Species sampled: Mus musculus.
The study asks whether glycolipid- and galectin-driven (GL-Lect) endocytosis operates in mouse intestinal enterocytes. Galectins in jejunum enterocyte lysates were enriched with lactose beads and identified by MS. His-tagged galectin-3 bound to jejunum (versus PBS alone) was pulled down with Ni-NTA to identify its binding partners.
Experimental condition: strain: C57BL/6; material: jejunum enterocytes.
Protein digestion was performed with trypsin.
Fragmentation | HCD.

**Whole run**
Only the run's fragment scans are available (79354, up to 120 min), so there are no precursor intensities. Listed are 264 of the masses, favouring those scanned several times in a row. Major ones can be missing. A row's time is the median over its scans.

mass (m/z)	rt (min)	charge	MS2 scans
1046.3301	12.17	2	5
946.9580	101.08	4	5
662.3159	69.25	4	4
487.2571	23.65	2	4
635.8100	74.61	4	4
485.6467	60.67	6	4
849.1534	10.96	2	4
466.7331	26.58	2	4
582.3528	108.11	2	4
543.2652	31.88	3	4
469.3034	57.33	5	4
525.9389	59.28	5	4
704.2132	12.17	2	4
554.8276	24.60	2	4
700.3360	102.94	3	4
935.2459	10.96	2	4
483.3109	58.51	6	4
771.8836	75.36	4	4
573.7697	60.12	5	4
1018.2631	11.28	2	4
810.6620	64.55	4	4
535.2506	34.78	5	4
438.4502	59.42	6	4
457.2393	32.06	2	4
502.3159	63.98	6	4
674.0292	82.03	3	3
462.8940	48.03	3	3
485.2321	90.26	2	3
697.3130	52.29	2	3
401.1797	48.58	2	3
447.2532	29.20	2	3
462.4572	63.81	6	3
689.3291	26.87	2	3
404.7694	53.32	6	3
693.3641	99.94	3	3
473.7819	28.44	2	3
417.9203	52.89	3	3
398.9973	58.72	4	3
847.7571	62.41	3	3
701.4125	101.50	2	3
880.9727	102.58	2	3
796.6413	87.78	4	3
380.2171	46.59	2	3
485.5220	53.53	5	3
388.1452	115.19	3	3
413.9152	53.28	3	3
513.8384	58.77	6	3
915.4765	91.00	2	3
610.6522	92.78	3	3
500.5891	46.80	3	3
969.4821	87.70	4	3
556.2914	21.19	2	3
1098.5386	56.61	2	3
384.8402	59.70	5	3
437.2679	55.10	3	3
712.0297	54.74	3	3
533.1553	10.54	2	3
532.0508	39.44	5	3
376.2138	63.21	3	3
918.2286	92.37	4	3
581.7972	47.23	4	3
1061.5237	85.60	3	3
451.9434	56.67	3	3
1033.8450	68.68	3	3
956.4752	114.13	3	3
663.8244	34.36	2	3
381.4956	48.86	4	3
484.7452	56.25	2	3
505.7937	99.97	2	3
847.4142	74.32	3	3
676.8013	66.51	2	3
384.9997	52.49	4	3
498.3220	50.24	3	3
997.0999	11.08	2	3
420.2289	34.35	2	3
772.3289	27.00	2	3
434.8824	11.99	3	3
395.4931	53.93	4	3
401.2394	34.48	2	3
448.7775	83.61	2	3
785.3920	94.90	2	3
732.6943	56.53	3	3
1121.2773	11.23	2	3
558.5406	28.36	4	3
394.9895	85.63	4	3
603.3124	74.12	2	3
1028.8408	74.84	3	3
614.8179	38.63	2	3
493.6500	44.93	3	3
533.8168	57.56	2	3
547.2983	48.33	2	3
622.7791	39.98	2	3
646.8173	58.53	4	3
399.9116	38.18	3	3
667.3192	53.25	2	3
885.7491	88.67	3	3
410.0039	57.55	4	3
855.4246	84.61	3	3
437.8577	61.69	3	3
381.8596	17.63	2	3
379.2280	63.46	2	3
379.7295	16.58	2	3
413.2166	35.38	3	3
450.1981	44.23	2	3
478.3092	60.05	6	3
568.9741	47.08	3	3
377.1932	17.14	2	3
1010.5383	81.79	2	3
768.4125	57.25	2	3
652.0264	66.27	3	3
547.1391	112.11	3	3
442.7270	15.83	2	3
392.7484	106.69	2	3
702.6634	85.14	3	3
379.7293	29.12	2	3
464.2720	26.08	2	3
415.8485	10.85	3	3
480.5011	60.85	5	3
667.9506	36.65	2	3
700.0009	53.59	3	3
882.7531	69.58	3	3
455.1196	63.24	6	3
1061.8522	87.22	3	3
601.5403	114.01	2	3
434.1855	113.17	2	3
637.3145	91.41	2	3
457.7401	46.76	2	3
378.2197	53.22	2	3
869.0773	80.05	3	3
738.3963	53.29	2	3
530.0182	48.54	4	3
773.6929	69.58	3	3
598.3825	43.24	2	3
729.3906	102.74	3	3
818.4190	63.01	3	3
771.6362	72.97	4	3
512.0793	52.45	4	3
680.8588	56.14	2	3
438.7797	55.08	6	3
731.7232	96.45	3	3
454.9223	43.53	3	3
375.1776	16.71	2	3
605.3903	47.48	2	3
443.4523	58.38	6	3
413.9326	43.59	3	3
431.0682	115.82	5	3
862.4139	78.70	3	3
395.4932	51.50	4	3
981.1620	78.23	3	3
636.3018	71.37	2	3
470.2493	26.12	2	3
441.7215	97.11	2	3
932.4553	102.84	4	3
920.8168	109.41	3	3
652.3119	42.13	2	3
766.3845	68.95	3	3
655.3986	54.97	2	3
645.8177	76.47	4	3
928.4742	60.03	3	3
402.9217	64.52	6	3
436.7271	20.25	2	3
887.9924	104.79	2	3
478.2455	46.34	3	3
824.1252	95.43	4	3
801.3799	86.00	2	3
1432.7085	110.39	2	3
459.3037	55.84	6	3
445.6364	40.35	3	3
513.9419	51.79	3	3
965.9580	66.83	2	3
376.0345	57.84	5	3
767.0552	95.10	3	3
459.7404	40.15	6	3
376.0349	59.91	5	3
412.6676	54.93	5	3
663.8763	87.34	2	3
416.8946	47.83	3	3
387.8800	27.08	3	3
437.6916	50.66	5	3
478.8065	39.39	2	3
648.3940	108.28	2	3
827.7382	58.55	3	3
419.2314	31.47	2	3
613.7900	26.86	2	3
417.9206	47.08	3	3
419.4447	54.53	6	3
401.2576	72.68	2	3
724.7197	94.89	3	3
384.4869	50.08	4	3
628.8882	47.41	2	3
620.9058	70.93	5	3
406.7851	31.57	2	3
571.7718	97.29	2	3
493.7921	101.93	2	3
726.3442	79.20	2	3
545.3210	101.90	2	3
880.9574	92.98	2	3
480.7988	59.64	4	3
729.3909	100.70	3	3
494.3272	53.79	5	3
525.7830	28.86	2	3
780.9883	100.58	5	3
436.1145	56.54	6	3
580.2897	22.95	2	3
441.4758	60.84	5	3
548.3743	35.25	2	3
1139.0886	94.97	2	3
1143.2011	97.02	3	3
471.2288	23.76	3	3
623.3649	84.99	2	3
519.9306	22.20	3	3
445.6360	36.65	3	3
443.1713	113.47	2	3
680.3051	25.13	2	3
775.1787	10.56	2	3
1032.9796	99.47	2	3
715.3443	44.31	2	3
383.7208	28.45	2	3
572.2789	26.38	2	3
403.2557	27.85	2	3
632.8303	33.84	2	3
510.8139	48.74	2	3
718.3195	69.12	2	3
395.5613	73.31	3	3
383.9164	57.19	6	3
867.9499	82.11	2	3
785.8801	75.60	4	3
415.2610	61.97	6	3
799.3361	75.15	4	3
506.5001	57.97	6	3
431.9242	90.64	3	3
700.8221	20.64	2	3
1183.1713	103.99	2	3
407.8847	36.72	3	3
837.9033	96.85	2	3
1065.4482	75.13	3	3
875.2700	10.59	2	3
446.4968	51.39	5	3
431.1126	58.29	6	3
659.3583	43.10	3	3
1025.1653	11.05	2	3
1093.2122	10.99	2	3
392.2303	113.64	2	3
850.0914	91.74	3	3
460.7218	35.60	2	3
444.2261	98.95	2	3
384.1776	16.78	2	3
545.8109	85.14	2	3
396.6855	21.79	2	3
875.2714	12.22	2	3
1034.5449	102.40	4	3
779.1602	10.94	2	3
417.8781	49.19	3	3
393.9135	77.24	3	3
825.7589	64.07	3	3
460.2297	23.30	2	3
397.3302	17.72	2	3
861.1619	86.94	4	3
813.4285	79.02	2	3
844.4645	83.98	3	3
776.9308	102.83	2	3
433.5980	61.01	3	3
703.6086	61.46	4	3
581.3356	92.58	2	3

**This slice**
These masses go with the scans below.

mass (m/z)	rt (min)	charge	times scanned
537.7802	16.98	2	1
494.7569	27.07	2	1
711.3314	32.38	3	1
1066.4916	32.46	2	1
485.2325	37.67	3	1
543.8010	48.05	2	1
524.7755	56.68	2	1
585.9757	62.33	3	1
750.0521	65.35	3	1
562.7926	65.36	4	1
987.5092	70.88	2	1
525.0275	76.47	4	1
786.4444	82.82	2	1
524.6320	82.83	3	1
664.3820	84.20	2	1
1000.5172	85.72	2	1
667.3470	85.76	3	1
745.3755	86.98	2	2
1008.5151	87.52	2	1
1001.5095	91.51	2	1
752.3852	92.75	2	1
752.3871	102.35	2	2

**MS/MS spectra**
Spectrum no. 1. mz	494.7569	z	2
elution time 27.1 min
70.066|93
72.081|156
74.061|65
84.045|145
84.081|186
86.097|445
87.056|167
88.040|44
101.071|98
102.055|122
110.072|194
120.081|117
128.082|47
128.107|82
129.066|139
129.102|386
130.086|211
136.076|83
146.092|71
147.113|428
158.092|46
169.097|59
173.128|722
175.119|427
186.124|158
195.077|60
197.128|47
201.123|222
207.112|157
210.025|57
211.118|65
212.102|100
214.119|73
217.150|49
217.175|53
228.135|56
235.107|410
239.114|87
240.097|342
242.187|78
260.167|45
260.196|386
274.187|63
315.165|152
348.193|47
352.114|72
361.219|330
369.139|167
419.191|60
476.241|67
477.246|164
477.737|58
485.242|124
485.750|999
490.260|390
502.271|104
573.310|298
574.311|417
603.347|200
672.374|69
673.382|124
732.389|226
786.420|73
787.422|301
Labelled peaks: 72.081: imm(V), 84.045: imm(E-18), 86.097: imm(L/I), 101.071: a1, 102.055: imm(E), 158.092: y1-17, 175.119: y1, 239.114: b2-18, 240.097: b2-17, 274.187: y2, 361.219: y3, 369.139: b3-17, 485.750: p-18^2+, 490.260: y4, 603.347: y5, 732.389: y6
Candidate peptides:
- QQELESVR, probability 0.99

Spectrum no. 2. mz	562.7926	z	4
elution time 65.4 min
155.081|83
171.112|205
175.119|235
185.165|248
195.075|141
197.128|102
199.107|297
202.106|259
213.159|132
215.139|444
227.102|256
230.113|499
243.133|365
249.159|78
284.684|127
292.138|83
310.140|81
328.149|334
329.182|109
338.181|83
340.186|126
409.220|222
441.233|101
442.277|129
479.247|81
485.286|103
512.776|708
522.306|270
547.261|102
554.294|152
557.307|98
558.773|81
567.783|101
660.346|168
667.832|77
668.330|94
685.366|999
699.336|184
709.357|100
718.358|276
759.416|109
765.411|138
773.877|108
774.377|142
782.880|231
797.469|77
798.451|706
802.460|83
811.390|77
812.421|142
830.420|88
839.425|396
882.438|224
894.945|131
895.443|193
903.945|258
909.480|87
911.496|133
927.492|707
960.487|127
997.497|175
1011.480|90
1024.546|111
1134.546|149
Labelled peaks: 175.119: y1, 230.113: b2, 329.182: b3, 479.247: y12^3+, 558.773: y9-18^2+, 567.783: y9^2+, 667.832: y11^2+, 668.330: y11^2+ 13C, 709.357: y12-18^2+, 718.358: y12^2+, 773.877: y13-18^2+, 774.377: y13-17^2+, 782.880: y13^2+, 830.420: y14-18^2+, 839.425: y14^2+, 894.945: y15-18^2+, 895.443: y15-17^2+, 903.945: y15^2+, 960.487: y16^2+, 997.497: y8, 1134.546: y9
Candidate peptides:
- TQVLELETSLHTAEETYKR, probability 0.99
Looks chimeric with: TPEIYLAYR (2+, m/z 563.30): 199.107: b2, 328.149: b3, 338.181: y2, 409.220: y3, 441.233: b4, 522.306: y4, 685.366: y5, 798.451: y6, 927.492: y7, 1024.546: y8

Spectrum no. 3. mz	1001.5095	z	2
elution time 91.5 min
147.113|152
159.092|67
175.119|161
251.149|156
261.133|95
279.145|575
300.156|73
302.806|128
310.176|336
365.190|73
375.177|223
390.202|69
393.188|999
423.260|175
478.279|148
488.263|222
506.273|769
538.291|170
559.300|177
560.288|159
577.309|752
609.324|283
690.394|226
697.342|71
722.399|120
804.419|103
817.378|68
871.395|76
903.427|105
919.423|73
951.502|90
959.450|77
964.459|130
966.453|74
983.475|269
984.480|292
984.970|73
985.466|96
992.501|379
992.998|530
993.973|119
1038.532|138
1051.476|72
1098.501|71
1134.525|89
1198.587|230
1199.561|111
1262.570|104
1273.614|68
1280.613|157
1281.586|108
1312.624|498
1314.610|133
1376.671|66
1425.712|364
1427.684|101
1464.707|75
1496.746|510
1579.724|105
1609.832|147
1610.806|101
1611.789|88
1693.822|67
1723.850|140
Labelled peaks: 147.113: y1, 251.149: a2, 261.133: b2-18, 279.145: b2, 300.156: int. LAD, 310.176: y2, 365.190: a3, 375.177: b3-18, 393.188: b3, 423.260: y3, 478.279: a4, 488.263: b4-18, 506.273: b4, 538.291: y4, 559.300: b5-18, 560.288: b5-17, 577.309: b5, 609.324: y5, 690.394: b6, 697.342: b12^2+, 722.399: y6, 951.502: y8, 964.459: b8, 992.501: p-18^2+, 992.998: p-17^2+, 1038.532: y9, 1134.525: b10-18, 1198.587: y10, 1262.570: b11-18, 1280.613: b11, 1312.624: y11, 1376.671: b12-17, 1425.712: y12, 1464.707: b13, 1496.746: y13, 1579.724: b14, 1609.832: y14, 1723.850: y15
Candidate peptides:
- (fo)-IHNLALNC(cam)STQLADLYK, probability 0.80
- another sequence or form, probability 0.20

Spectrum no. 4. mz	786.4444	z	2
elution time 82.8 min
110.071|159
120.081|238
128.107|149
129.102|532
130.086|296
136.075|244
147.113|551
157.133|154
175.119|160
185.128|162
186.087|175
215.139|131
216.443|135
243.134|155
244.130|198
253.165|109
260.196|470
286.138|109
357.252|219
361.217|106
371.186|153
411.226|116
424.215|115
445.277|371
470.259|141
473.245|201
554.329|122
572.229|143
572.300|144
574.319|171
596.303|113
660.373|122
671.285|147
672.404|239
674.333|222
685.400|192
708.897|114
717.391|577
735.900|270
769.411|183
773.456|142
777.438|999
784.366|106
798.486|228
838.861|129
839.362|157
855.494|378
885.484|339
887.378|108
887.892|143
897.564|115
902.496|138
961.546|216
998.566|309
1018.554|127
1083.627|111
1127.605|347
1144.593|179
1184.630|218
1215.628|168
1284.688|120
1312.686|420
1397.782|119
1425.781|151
Labelled peaks: 128.107: a1, 129.102: y1-18, 130.086: y1-17, 136.075: imm(Y), 147.113: y1, 157.133: int. AL-28, 185.128: int. AL, 186.087: int. GQ, 215.139: int. EL-28, 243.134: int. EL, 260.196: y2, 411.226: int. PALE, 424.215: b3-17, 445.277: y4, 554.329: b4, 574.319: y5, 596.303: int. PALEGQ, 708.897: y12^2+, 717.391: b5, 777.438: p-18^2+, 855.494: y8, 885.484: b7, 998.566: b8, 1018.554: y9, 1127.605: b9, 1184.630: b10, 1284.688: a11, 1312.686: b11, 1397.782: a12, 1425.781: b12
Candidate peptides:
- (ac)-LRELYPALEGQLK, probability 0.25
- another sequence or form, probability 0.75

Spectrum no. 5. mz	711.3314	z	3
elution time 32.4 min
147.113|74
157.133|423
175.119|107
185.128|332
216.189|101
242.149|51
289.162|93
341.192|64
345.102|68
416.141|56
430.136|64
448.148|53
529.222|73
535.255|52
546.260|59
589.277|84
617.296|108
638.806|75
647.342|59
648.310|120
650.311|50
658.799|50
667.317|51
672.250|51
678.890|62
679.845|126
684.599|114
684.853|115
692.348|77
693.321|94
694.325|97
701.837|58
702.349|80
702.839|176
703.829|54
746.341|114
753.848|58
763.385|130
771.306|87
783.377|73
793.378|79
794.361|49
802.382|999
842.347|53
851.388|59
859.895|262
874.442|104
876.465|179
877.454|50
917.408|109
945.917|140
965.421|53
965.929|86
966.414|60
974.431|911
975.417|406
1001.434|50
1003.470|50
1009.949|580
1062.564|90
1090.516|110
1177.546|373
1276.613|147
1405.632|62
Labelled peaks: 157.133: a2, 175.119: y1, 185.128: b2, 242.149: b3, 289.162: y2, 345.102: int. GGDD, 529.222: b6, 546.260: y4, 589.277: y10^2+, 617.296: y5, 638.806: y11^2+, 694.325: y12-18^2+, 746.341: y6, 753.848: y13^2+, 793.378: y14-18^2+, 802.382: y14^2+, 851.388: y15-17^2+, 859.895: y15^2+, 874.442: y7, 917.408: y16^2+, 945.917: y17^2+, 965.421: y18-18^2+, 965.929: y18-17^2+, 974.431: y18^2+, 1001.434: y19-17^2+, 1003.470: y8, 1009.949: y19^2+, 1090.516: y9, 1177.546: y10, 1276.613: y11
Candidate peptides:
- IAGGDDPTEVSSEKEAQENR, probability 0.99

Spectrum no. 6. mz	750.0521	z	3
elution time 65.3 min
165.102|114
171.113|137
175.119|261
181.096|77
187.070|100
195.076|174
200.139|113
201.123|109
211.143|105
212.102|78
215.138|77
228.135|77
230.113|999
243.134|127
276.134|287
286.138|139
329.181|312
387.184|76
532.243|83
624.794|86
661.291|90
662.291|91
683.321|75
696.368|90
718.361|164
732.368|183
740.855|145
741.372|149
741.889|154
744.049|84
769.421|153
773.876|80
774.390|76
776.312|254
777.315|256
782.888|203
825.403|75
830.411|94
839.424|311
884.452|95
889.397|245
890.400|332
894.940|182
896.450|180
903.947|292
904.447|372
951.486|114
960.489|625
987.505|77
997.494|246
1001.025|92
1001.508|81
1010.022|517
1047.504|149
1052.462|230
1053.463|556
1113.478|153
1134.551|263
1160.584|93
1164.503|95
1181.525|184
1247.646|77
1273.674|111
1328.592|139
The same neutral mass as scan 2, at another charge and at about the same time. Shared peaks include that scan's y1, y8, y9, y12^2+, y13^2+, y14^2+, y15^2+ and y16^2+.
Labelled peaks: 175.119: y1, 200.139: int. QV-28, 201.123: int. SL, 212.102: b2-18, 215.138: int. LE-28, 228.135: int. QV, 230.113: b2, 243.134: int. LE, 329.181: b3, 696.368: y5, 718.361: y12^2+, 744.049: p-18^3+, 773.876: y13-18^2+, 782.888: y13^2+, 825.403: y6, 830.411: y14-18^2+, 839.424: y14^2+, 894.940: y15-18^2+, 896.450: y7, 903.947: y15^2+, 904.447: y15^2+ 13C, 951.486: y16-18^2+, 960.489: y16^2+, 997.494: y8, 1001.025: y17-18^2+, 1001.508: b9, 1010.022: y17^2+, 1134.551: y9, 1247.646: y10
Candidate peptides:
- TQVLELETSLHTAEETYKR, probability 0.99

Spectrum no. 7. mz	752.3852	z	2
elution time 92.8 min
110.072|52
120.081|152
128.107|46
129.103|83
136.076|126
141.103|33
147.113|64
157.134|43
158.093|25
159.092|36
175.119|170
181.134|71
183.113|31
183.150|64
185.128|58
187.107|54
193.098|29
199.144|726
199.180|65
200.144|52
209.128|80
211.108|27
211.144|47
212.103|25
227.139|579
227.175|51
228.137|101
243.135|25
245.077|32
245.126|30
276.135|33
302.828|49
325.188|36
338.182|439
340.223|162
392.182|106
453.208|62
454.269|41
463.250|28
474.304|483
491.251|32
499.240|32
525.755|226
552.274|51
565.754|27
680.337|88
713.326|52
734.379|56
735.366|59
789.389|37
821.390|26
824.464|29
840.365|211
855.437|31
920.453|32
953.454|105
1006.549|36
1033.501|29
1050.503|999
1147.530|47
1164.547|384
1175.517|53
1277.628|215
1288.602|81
Labelled peaks: 136.076: imm(Y), 158.093: y1-17, 175.119: y1, 183.150: int. PL-28, 199.144: a2, 199.180: int. IL-28, 209.128: b2-18, 211.144: int. PL, 212.103: int. NP, 227.139: b2, 227.175: int. IL, 325.188: int. LNP, 338.182: y2, 340.223: b3, 453.208: y3, 454.269: b4, 525.755: y8^2+, 552.274: y4, 680.337: y5, 713.326: int. PLC(cam)QVD, 840.365: y6, 953.454: y7, 1050.503: y8, 1147.530: y9-17, 1164.547: y9, 1277.628: y10
Candidate peptides:
- (ac)-AILNPLC(cam)QVDYR, probability 0.80
- another sequence or form, probability 0.20

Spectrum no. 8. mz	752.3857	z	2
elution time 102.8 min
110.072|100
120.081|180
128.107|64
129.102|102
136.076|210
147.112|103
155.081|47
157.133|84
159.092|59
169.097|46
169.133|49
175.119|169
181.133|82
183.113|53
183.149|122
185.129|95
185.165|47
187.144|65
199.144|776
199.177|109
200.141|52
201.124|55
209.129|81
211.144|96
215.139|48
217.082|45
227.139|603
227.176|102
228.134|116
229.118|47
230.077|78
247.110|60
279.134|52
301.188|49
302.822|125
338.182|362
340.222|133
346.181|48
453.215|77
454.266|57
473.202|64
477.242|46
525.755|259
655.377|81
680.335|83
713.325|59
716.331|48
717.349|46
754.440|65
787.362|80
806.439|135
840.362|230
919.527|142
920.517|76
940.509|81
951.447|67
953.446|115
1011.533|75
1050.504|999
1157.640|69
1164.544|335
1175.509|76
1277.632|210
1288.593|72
Labelled peaks: 136.076: imm(Y), 175.119: y1, 183.149: int. PL-28, 199.144: a2, 200.141: int. LN-28, 209.129: b2-18, 211.144: int. PL, 227.139: b2, 227.176: int. IL, 228.134: int. LN, 338.182: y2, 340.222: b3, 454.266: b4, 525.755: y8^2+, 680.335: y5, 713.325: int. PLC(cam)QVD, 840.362: y6, 953.446: y7, 1050.504: y8, 1164.544: y9, 1277.632: y10
Candidate peptides:
- (ac)-AILNPLC(cam)QVDYR, probability 0.80
- another sequence or form, probability 0.20

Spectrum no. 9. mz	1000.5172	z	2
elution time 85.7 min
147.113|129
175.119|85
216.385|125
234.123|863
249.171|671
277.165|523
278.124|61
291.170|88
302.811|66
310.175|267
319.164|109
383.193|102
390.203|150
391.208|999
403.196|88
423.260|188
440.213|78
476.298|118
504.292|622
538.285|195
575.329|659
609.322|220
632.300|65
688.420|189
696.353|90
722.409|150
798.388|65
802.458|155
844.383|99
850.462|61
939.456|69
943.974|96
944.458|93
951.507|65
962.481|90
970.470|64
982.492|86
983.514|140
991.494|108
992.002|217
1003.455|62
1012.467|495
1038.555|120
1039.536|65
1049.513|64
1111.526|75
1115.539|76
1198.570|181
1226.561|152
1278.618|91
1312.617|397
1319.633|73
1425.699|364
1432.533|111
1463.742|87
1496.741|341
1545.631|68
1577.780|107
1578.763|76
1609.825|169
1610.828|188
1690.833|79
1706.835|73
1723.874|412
Labelled peaks: 147.113: y1, 249.171: a2, 277.165: b2, 310.175: y2, 391.208: b3, 423.260: y3, 476.298: a4, 504.292: b4, 538.285: y4, 575.329: b5, 609.322: y5, 688.420: b6, 696.353: b12^2+, 722.409: y6, 802.458: b7, 850.462: y7, 951.507: y8, 962.481: b8, 991.494: p-18^2+, 992.002: p-17^2+, 1038.555: y9, 1049.513: b9, 1198.570: y10, 1278.618: b11, 1312.617: y11, 1425.699: y12, 1496.741: y13, 1577.780: b14, 1609.825: y14, 1610.828: y14 13C, 1690.833: b15, 1706.835: y15-17, 1723.874: y15
Candidate peptides:
- (+26)-IHNLALNC(cam)STQLADLYK, probability 0.80
- another sequence or form, probability 0.20

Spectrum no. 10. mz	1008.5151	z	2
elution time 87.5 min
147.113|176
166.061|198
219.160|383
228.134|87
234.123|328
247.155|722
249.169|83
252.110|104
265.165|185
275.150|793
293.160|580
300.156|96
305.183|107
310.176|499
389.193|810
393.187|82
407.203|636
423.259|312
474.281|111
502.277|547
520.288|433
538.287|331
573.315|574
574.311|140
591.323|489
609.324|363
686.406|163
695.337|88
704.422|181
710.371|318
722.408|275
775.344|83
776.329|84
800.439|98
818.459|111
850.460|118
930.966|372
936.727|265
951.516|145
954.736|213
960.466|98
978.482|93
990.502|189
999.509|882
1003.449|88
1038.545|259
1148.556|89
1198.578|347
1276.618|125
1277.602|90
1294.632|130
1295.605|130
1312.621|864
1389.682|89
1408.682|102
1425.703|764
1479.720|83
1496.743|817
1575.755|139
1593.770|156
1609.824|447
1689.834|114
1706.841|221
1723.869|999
Labelled peaks: 147.113: y1, 228.134: int. NL, 252.110: int. HN, 265.165: a2, 275.150: b2-18, 293.160: b2, 300.156: int. LAD, 310.176: y2, 389.193: b3-18, 407.203: b3, 423.259: y3, 502.277: b4-18, 520.288: b4, 538.287: y4, 573.315: b5-18, 591.323: b5, 609.324: y5, 722.408: y6, 800.439: b7-18, 818.459: b7, 850.460: y7, 930.966: y16^2+, 951.516: y8, 960.466: b8-18, 978.482: b8, 999.509: p-18^2+, 1038.545: y9, 1148.556: b10-18, 1198.578: y10, 1276.618: b11-18, 1277.602: b11-17, 1294.632: b11, 1295.605: y11-17, 1312.621: y11, 1389.682: b12-18, 1408.682: y12-17, 1425.703: y12, 1479.720: y13-17, 1496.743: y13, 1575.755: b14-18, 1593.770: b14, 1609.824: y14, 1689.834: b15-17, 1706.841: b15, 1723.869: y15
Candidate peptides:
- (ac)-IHNLALNC(cam)STQLADLYK, probability 0.90

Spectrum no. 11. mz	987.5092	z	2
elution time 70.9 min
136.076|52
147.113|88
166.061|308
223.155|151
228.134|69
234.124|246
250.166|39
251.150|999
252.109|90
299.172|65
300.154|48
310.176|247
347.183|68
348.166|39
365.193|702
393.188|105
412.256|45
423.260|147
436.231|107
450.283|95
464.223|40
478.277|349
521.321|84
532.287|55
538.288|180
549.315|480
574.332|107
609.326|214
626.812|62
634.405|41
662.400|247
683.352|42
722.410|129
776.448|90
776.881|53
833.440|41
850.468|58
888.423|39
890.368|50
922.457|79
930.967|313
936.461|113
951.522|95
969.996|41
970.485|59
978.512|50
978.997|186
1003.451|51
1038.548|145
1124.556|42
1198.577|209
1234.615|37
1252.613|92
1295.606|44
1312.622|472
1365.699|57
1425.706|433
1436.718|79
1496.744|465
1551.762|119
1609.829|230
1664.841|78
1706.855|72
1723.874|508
Relative to scan 10, the neutral mass is about 42.01 Da lighter. Recurring here: that scan's y9, y10, y11, y12, y13, y14, y15 and y16^2+. Moved by the same mass: scan 10's b2 to 251.150, b3 to 365.193, b4 to 478.277, b5 to 549.315, b7 to 776.448.
Labelled peaks: 136.076: imm(Y), 147.113: y1, 223.155: a2, 228.134: int. NL, 251.150: b2, 252.109: int. HN, 299.172: int. NLA, 300.154: int. LAD, 310.176: y2, 347.183: b3-18, 348.166: b3-17, 365.193: b3, 412.256: int. NLAL, 423.260: y3, 436.231: int. HNLA, 450.283: a4, 478.277: b4, 521.321: a5, 532.287: b5-17, 538.288: y4, 549.315: b5, 609.326: y5, 626.812: b11^2+, 634.405: a6, 662.400: b6, 683.352: b12^2+, 722.410: y6, 776.448: b7, 833.440: y7-17, 850.468: y7, 922.457: y16-17^2+, 930.967: y16^2+, 951.522: y8, 978.512: p-18^2+, 978.997: p-17^2+, 1038.548: y9, 1124.556: b10, 1198.577: y10, 1252.613: b11, 1295.606: y11-17, 1312.622: y11, 1365.699: b12, 1425.706: y12, 1496.744: y13, 1551.762: b14, 1609.829: y14, 1664.841: b15, 1706.855: y15-17, 1723.874: y15
Candidate peptides:
- IHNLALNC(cam)STQLADLYK, probability 0.99

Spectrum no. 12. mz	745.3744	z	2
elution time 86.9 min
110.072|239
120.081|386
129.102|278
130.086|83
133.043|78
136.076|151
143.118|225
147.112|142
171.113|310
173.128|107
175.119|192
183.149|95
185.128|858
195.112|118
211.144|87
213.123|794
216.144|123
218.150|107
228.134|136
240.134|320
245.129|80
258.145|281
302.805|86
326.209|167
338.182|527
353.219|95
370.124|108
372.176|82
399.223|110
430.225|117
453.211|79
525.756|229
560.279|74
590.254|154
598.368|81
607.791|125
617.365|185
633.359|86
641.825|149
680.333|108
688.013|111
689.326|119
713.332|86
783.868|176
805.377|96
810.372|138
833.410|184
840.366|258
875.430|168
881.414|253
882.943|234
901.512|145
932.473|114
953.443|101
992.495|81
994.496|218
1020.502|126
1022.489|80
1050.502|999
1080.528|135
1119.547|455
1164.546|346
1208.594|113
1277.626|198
Labelled peaks: 133.043: imm(C(cam)), 136.076: imm(Y), 175.119: y1, 183.149: int. PL-28, 185.128: a2, 195.112: b2-18, 211.144: int. PL, 213.123: b2, 228.134: int. LN, 326.209: b3, 338.182: y2, 453.211: y3, 525.756: y8^2+, 633.359: b6-17, 680.333: y5, 713.332: int. PLC(cam)QVD, 840.366: y6, 953.443: y7, 1050.502: y8, 1164.546: y9, 1277.626: y10
Candidate peptides:
- (fo)-AILNPLC(cam)QVDYR, probability 0.75
- another sequence or form, probability 0.25

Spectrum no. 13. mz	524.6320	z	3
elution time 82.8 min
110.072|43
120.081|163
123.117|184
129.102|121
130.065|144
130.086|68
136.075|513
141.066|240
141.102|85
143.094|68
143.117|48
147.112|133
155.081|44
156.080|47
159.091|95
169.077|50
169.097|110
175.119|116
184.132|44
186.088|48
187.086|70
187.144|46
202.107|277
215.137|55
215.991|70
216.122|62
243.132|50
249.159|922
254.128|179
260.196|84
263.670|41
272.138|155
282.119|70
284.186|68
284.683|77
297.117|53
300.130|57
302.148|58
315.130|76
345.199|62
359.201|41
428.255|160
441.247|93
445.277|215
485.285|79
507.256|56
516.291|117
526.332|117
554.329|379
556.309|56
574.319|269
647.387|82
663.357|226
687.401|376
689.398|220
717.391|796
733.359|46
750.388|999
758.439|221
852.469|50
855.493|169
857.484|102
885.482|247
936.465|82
Labelled peaks: 129.102: y1-18, 130.086: y1-17, 136.075: imm(Y), 147.112: y1, 260.196: y2, 297.117: int. EGQ-18, 315.130: int. EGQ, 359.201: b5^2+, 428.255: y8^2+, 441.247: b3, 445.277: y4, 526.332: a4, 554.329: b4, 556.309: y5-18, 574.319: y5, 687.401: y6, 689.398: a5, 717.391: b5, 758.439: y7, 855.493: y8, 857.484: a7, 885.482: b7
Candidate peptides:
- (ac)-LRELYPALEGQLK, probability 0.75
- another sequence or form, probability 0.25

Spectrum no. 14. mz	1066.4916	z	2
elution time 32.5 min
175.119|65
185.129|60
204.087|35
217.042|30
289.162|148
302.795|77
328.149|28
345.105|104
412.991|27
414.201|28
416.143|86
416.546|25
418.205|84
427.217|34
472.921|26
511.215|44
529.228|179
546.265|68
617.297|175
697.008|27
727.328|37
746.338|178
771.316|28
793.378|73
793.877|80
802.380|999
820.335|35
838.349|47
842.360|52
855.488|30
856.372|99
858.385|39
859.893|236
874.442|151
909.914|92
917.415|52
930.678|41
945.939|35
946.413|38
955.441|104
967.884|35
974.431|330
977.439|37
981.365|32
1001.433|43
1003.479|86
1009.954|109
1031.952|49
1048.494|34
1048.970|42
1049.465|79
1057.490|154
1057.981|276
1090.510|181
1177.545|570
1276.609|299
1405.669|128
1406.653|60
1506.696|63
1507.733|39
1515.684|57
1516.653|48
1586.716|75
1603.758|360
Same neutral mass as scan 5, at another charge and at about the same time. Recurring here: that scan's y9, y10, y11, y14^2+, y15^2+, y16^2+, y18^2+ and y19^2+.
Labelled peaks: 175.119: y1, 185.129: b2, 289.162: y2, 328.149: int. PTE, 345.105: int. GGDD, 414.201: b5, 418.205: y3, 427.217: int. PTEV, 511.215: b6-18, 529.228: b6, 546.265: y4, 617.297: y5, 727.328: b8, 746.338: y6, 793.378: y14-18^2+, 793.877: b16^2+, 802.380: y14^2+, 838.349: b9-18, 856.372: b9, 859.893: y15^2+, 874.442: y7, 917.415: y16^2+, 955.441: b10, 974.431: y18^2+, 1001.433: y19-17^2+, 1003.479: y8, 1009.954: y19^2+, 1057.490: p-18^2+, 1057.981: p-17^2+, 1090.510: y9, 1177.545: y10, 1276.609: y11, 1405.669: y12, 1506.696: y13, 1515.684: b15, 1586.716: b16, 1603.758: y14
Candidate peptides:
- IAGGDDPTEVSSEKEAQENR, probability 0.99

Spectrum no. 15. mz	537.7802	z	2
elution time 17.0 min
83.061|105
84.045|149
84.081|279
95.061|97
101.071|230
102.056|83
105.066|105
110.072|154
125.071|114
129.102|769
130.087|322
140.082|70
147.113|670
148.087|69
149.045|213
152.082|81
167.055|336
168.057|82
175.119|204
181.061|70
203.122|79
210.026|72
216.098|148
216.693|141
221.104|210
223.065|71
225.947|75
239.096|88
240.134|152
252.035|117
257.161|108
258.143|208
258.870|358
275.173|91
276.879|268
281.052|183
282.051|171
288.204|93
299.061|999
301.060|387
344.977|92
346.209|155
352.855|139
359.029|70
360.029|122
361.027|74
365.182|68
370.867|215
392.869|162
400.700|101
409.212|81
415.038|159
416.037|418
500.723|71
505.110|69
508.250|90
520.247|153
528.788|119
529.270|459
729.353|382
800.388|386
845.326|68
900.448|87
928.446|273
Labelled peaks: 84.045: imm(E-18), 84.081: imm(K-17), 101.071: imm(Q), 102.056: imm(E), 129.102: y1-18, 130.087: y1-17, 147.113: y1, 216.098: b2, 257.161: y2-18, 258.143: y2-17, 275.173: y2, 346.209: y3, 365.182: b6^2+, 400.700: b7^2+, 529.270: p-17^2+, 729.353: b6, 800.388: b7, 900.448: a8, 928.446: b8
Candidate peptides:
- SQDRLEAQK, probability 0.99

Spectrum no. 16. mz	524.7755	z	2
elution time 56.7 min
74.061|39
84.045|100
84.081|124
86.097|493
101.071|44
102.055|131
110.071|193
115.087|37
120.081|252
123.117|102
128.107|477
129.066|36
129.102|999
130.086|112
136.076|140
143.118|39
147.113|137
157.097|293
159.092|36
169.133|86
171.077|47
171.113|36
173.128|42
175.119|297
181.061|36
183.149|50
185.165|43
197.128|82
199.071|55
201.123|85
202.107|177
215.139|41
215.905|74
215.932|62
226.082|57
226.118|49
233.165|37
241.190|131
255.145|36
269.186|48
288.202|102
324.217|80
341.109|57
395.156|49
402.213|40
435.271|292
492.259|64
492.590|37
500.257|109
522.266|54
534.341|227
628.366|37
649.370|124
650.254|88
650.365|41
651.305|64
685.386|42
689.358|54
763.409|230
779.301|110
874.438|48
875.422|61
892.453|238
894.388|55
Labelled peaks: 84.045: imm(E-18), 86.097: imm(L/I), 102.055: imm(E), 120.081: imm(F), 129.102: a2, 157.097: b2, 175.119: y1, 288.202: y2, 435.271: y3, 534.341: y4, 649.370: y5, 763.409: y6, 874.438: b8, 875.422: y7-17, 892.453: y7
Candidate peptides:
- GVENDVFIR, probability 0.99

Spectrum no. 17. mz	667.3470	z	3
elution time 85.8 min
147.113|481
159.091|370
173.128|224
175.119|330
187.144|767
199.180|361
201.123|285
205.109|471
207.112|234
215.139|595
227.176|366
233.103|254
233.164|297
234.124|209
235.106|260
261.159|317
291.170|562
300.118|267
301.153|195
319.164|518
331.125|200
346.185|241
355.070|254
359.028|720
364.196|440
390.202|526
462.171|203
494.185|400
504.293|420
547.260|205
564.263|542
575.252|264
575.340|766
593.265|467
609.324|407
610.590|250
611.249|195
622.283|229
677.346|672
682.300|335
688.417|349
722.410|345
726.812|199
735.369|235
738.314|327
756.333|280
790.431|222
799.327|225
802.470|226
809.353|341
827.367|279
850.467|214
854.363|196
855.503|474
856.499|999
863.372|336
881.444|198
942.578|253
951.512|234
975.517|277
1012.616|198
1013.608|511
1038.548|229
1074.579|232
Against scan 11, the neutral mass is about 26.02 Da heavier. Recurring here: that scan's y1, y5, y6, y7, y8 and y9. Moved by the same mass: scan 11's b4 to 504.293, b6 to 688.417.
Labelled peaks: 147.113: y1, 504.293: b4, 609.324: y5, 688.417: b6, 722.410: y6, 850.467: y7, 951.512: y8, 1038.548: y9
Candidate peptides:
- (+26)-IHNLALNC(cam)STQLADLYK, probability 0.60
- another sequence or form, probability 0.40

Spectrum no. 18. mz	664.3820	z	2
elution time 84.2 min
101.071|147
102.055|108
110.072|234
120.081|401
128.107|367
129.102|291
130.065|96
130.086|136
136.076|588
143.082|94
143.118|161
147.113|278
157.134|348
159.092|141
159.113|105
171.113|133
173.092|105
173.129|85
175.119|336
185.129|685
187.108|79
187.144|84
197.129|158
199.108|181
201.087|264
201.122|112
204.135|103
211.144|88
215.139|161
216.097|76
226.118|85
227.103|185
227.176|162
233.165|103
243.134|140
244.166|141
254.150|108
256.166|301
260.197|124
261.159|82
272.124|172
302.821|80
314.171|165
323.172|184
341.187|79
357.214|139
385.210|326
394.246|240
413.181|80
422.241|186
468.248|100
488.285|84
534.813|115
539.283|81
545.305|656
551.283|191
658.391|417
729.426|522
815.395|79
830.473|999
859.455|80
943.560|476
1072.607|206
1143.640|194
Labelled peaks: 102.055: imm(E), 143.082: int. AA, 143.118: int. LG-28, 157.134: a2, 171.113: int. LG, 173.092: int. TA, 175.119: y1, 185.129: b2, 187.144: int. LT-28, 197.129: int. LT-18, 201.087: int. AE, 215.139: int. LT, 243.134: int. EL, 256.166: b3, 272.124: int. AAE, 314.171: int. AEL, 357.214: a4, 385.210: b4, 488.285: y4, 545.305: y5, 658.391: y6, 729.426: y7, 830.473: y8, 943.560: y9, 1072.607: y10, 1143.640: y11
Candidate peptides:
- LAAELTALGALER, probability 0.99

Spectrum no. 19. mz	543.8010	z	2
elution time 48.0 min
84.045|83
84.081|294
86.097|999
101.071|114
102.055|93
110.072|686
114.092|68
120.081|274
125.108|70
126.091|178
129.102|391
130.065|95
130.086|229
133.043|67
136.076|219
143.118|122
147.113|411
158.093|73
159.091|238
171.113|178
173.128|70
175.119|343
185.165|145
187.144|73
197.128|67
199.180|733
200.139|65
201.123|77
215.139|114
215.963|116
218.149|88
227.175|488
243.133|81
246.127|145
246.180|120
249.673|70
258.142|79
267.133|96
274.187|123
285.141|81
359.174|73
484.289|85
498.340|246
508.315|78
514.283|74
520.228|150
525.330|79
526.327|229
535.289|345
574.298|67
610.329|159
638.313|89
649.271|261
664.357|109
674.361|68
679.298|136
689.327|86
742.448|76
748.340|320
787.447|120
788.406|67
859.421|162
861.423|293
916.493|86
Labelled peaks: 84.045: imm(E-18), 84.081: imm(K-17), 86.097: imm(L/I), 101.071: imm(Q), 102.055: imm(E), 129.102: y1-18, 130.086: y1-17, 143.118: a1, 147.113: y1, 159.091: imm(W), 171.113: b1, 246.180: y2, 535.289: p-17^2+, 638.313: b5-17, 674.361: y5, 787.447: y6, 916.493: y7
Candidate peptides:
- (ac)-KEINQWVK, probability 0.75
- another sequence or form, probability 0.25

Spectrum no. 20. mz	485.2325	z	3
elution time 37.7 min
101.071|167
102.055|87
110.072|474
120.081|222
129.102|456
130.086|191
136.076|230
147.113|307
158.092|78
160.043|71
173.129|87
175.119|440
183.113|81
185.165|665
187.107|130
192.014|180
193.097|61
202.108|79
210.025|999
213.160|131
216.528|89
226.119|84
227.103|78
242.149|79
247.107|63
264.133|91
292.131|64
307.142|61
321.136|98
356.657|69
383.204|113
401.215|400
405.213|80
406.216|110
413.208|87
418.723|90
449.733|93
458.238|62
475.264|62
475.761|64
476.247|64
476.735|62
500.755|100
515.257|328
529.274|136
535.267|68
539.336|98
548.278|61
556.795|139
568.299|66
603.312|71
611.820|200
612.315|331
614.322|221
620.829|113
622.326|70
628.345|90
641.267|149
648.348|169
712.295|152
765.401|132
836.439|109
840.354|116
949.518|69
Labelled peaks: 101.071: imm(Q), 102.055: imm(E), 110.072: imm(H), 120.081: imm(F), 158.092: y1-17, 175.119: y1, 321.136: b5^2+, 356.657: b6^2+, 383.204: y3-18, 401.215: y3, 515.257: y4, 614.322: y5, 641.267: b5, 712.295: b6, 840.354: b7
Candidate peptides:
- (ac)-AFHNEAQVNPER, probability 0.70
- another sequence or form, probability 0.30

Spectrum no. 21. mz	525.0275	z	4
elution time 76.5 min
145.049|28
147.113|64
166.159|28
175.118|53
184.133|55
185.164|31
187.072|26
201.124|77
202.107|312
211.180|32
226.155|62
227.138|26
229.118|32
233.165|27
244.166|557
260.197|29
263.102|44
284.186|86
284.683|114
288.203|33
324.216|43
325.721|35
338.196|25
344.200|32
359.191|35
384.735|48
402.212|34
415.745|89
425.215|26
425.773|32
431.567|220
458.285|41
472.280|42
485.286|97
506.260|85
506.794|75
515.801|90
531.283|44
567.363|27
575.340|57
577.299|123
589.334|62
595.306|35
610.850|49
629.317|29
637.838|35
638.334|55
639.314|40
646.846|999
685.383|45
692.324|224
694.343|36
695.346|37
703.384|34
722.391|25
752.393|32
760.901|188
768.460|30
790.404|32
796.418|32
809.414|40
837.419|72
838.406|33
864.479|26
Labelled peaks: 147.113: y1, 187.072: int. DA, 201.124: int. LS, 226.155: y2-18, 227.138: y2-17, 229.118: int. DI, 244.166: y2, 263.102: int. FD, 344.200: b8^3+, 359.191: y3, 415.745: b6^2+, 431.567: b10^3+, 472.280: b7^2+, 506.260: y4, 506.794: b8-18^2+, 515.801: b8^2+, 531.283: b13^3+, 577.299: y5, 589.334: b9^2+, 637.838: b10-18^2+, 638.334: b10-17^2+, 646.846: b10^2+, 692.324: y6, 703.384: b11^2+, 752.393: b12-17^2+, 760.901: b12^2+, 796.418: b13^2+
Candidate peptides:
- (ac)-RQRPIHLSFDIDAFDPK, probability 0.55
- another sequence or form, probability 0.45

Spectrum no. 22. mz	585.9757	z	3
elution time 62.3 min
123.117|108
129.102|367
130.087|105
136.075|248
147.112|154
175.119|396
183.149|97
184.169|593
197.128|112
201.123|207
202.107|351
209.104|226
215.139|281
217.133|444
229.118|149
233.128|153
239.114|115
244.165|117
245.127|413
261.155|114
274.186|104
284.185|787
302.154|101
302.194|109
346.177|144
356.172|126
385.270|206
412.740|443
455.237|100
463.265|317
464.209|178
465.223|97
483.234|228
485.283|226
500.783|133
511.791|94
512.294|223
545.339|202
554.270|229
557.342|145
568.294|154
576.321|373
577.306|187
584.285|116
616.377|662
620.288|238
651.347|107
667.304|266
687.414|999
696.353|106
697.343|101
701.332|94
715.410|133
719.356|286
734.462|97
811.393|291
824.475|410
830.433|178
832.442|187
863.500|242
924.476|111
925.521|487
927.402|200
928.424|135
Labelled peaks: 129.102: y1-18, 130.087: y1-17, 147.112: y1, 201.123: a2, 229.118: b2, 261.155: y2, 620.288: y5, 719.356: y6, 811.393: b8, 832.442: y7, 924.476: b9
Candidate peptides:
- DLKPN(deam)GANILVTEENK, probability 0.70
- DLKPNGAN(deam)ILVTEENK, probability 0.15
- another sequence or form, probability 0.15
The peaks do not settle the modification site.

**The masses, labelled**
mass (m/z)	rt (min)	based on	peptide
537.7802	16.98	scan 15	SQDRLEAQK
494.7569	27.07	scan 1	QQELESVR
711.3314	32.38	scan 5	IAGGDDPTEVSSEKEAQENR
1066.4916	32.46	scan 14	IAGGDDPTEVSSEKEAQENR
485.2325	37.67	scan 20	(ac)-AFHNEAQVNPER (uncertain)
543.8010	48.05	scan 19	(ac)-KEINQWVK (uncertain)
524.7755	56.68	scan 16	GVENDVFIR
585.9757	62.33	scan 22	DLKPN(deam)GANILVTEENK (site uncertain)
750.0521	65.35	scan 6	TQVLELETSLHTAEETYKR
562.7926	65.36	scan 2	TQVLELETSLHTAEETYKR
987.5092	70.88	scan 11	IHNLALNC(cam)STQLADLYK
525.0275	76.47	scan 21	(ac)-RQRPIHLSFDIDAFDPK (uncertain)
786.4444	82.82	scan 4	(ac)-LRELYPALEGQLK (only a guess)
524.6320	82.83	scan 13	(ac)-LRELYPALEGQLK (uncertain)
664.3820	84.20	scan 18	LAAELTALGALER
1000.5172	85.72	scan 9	(+26)-IHNLALNC(cam)STQLADLYK (uncertain)
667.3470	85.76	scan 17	(+26)-IHNLALNC(cam)STQLADLYK (uncertain)
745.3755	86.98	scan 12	(fo)-AILNPLC(cam)QVDYR (uncertain)
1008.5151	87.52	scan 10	(ac)-IHNLALNC(cam)STQLADLYK
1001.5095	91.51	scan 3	(fo)-IHNLALNC(cam)STQLADLYK (uncertain)
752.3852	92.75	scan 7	(ac)-AILNPLC(cam)QVDYR (uncertain)
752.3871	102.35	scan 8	(ac)-AILNPLC(cam)QVDYR (uncertain)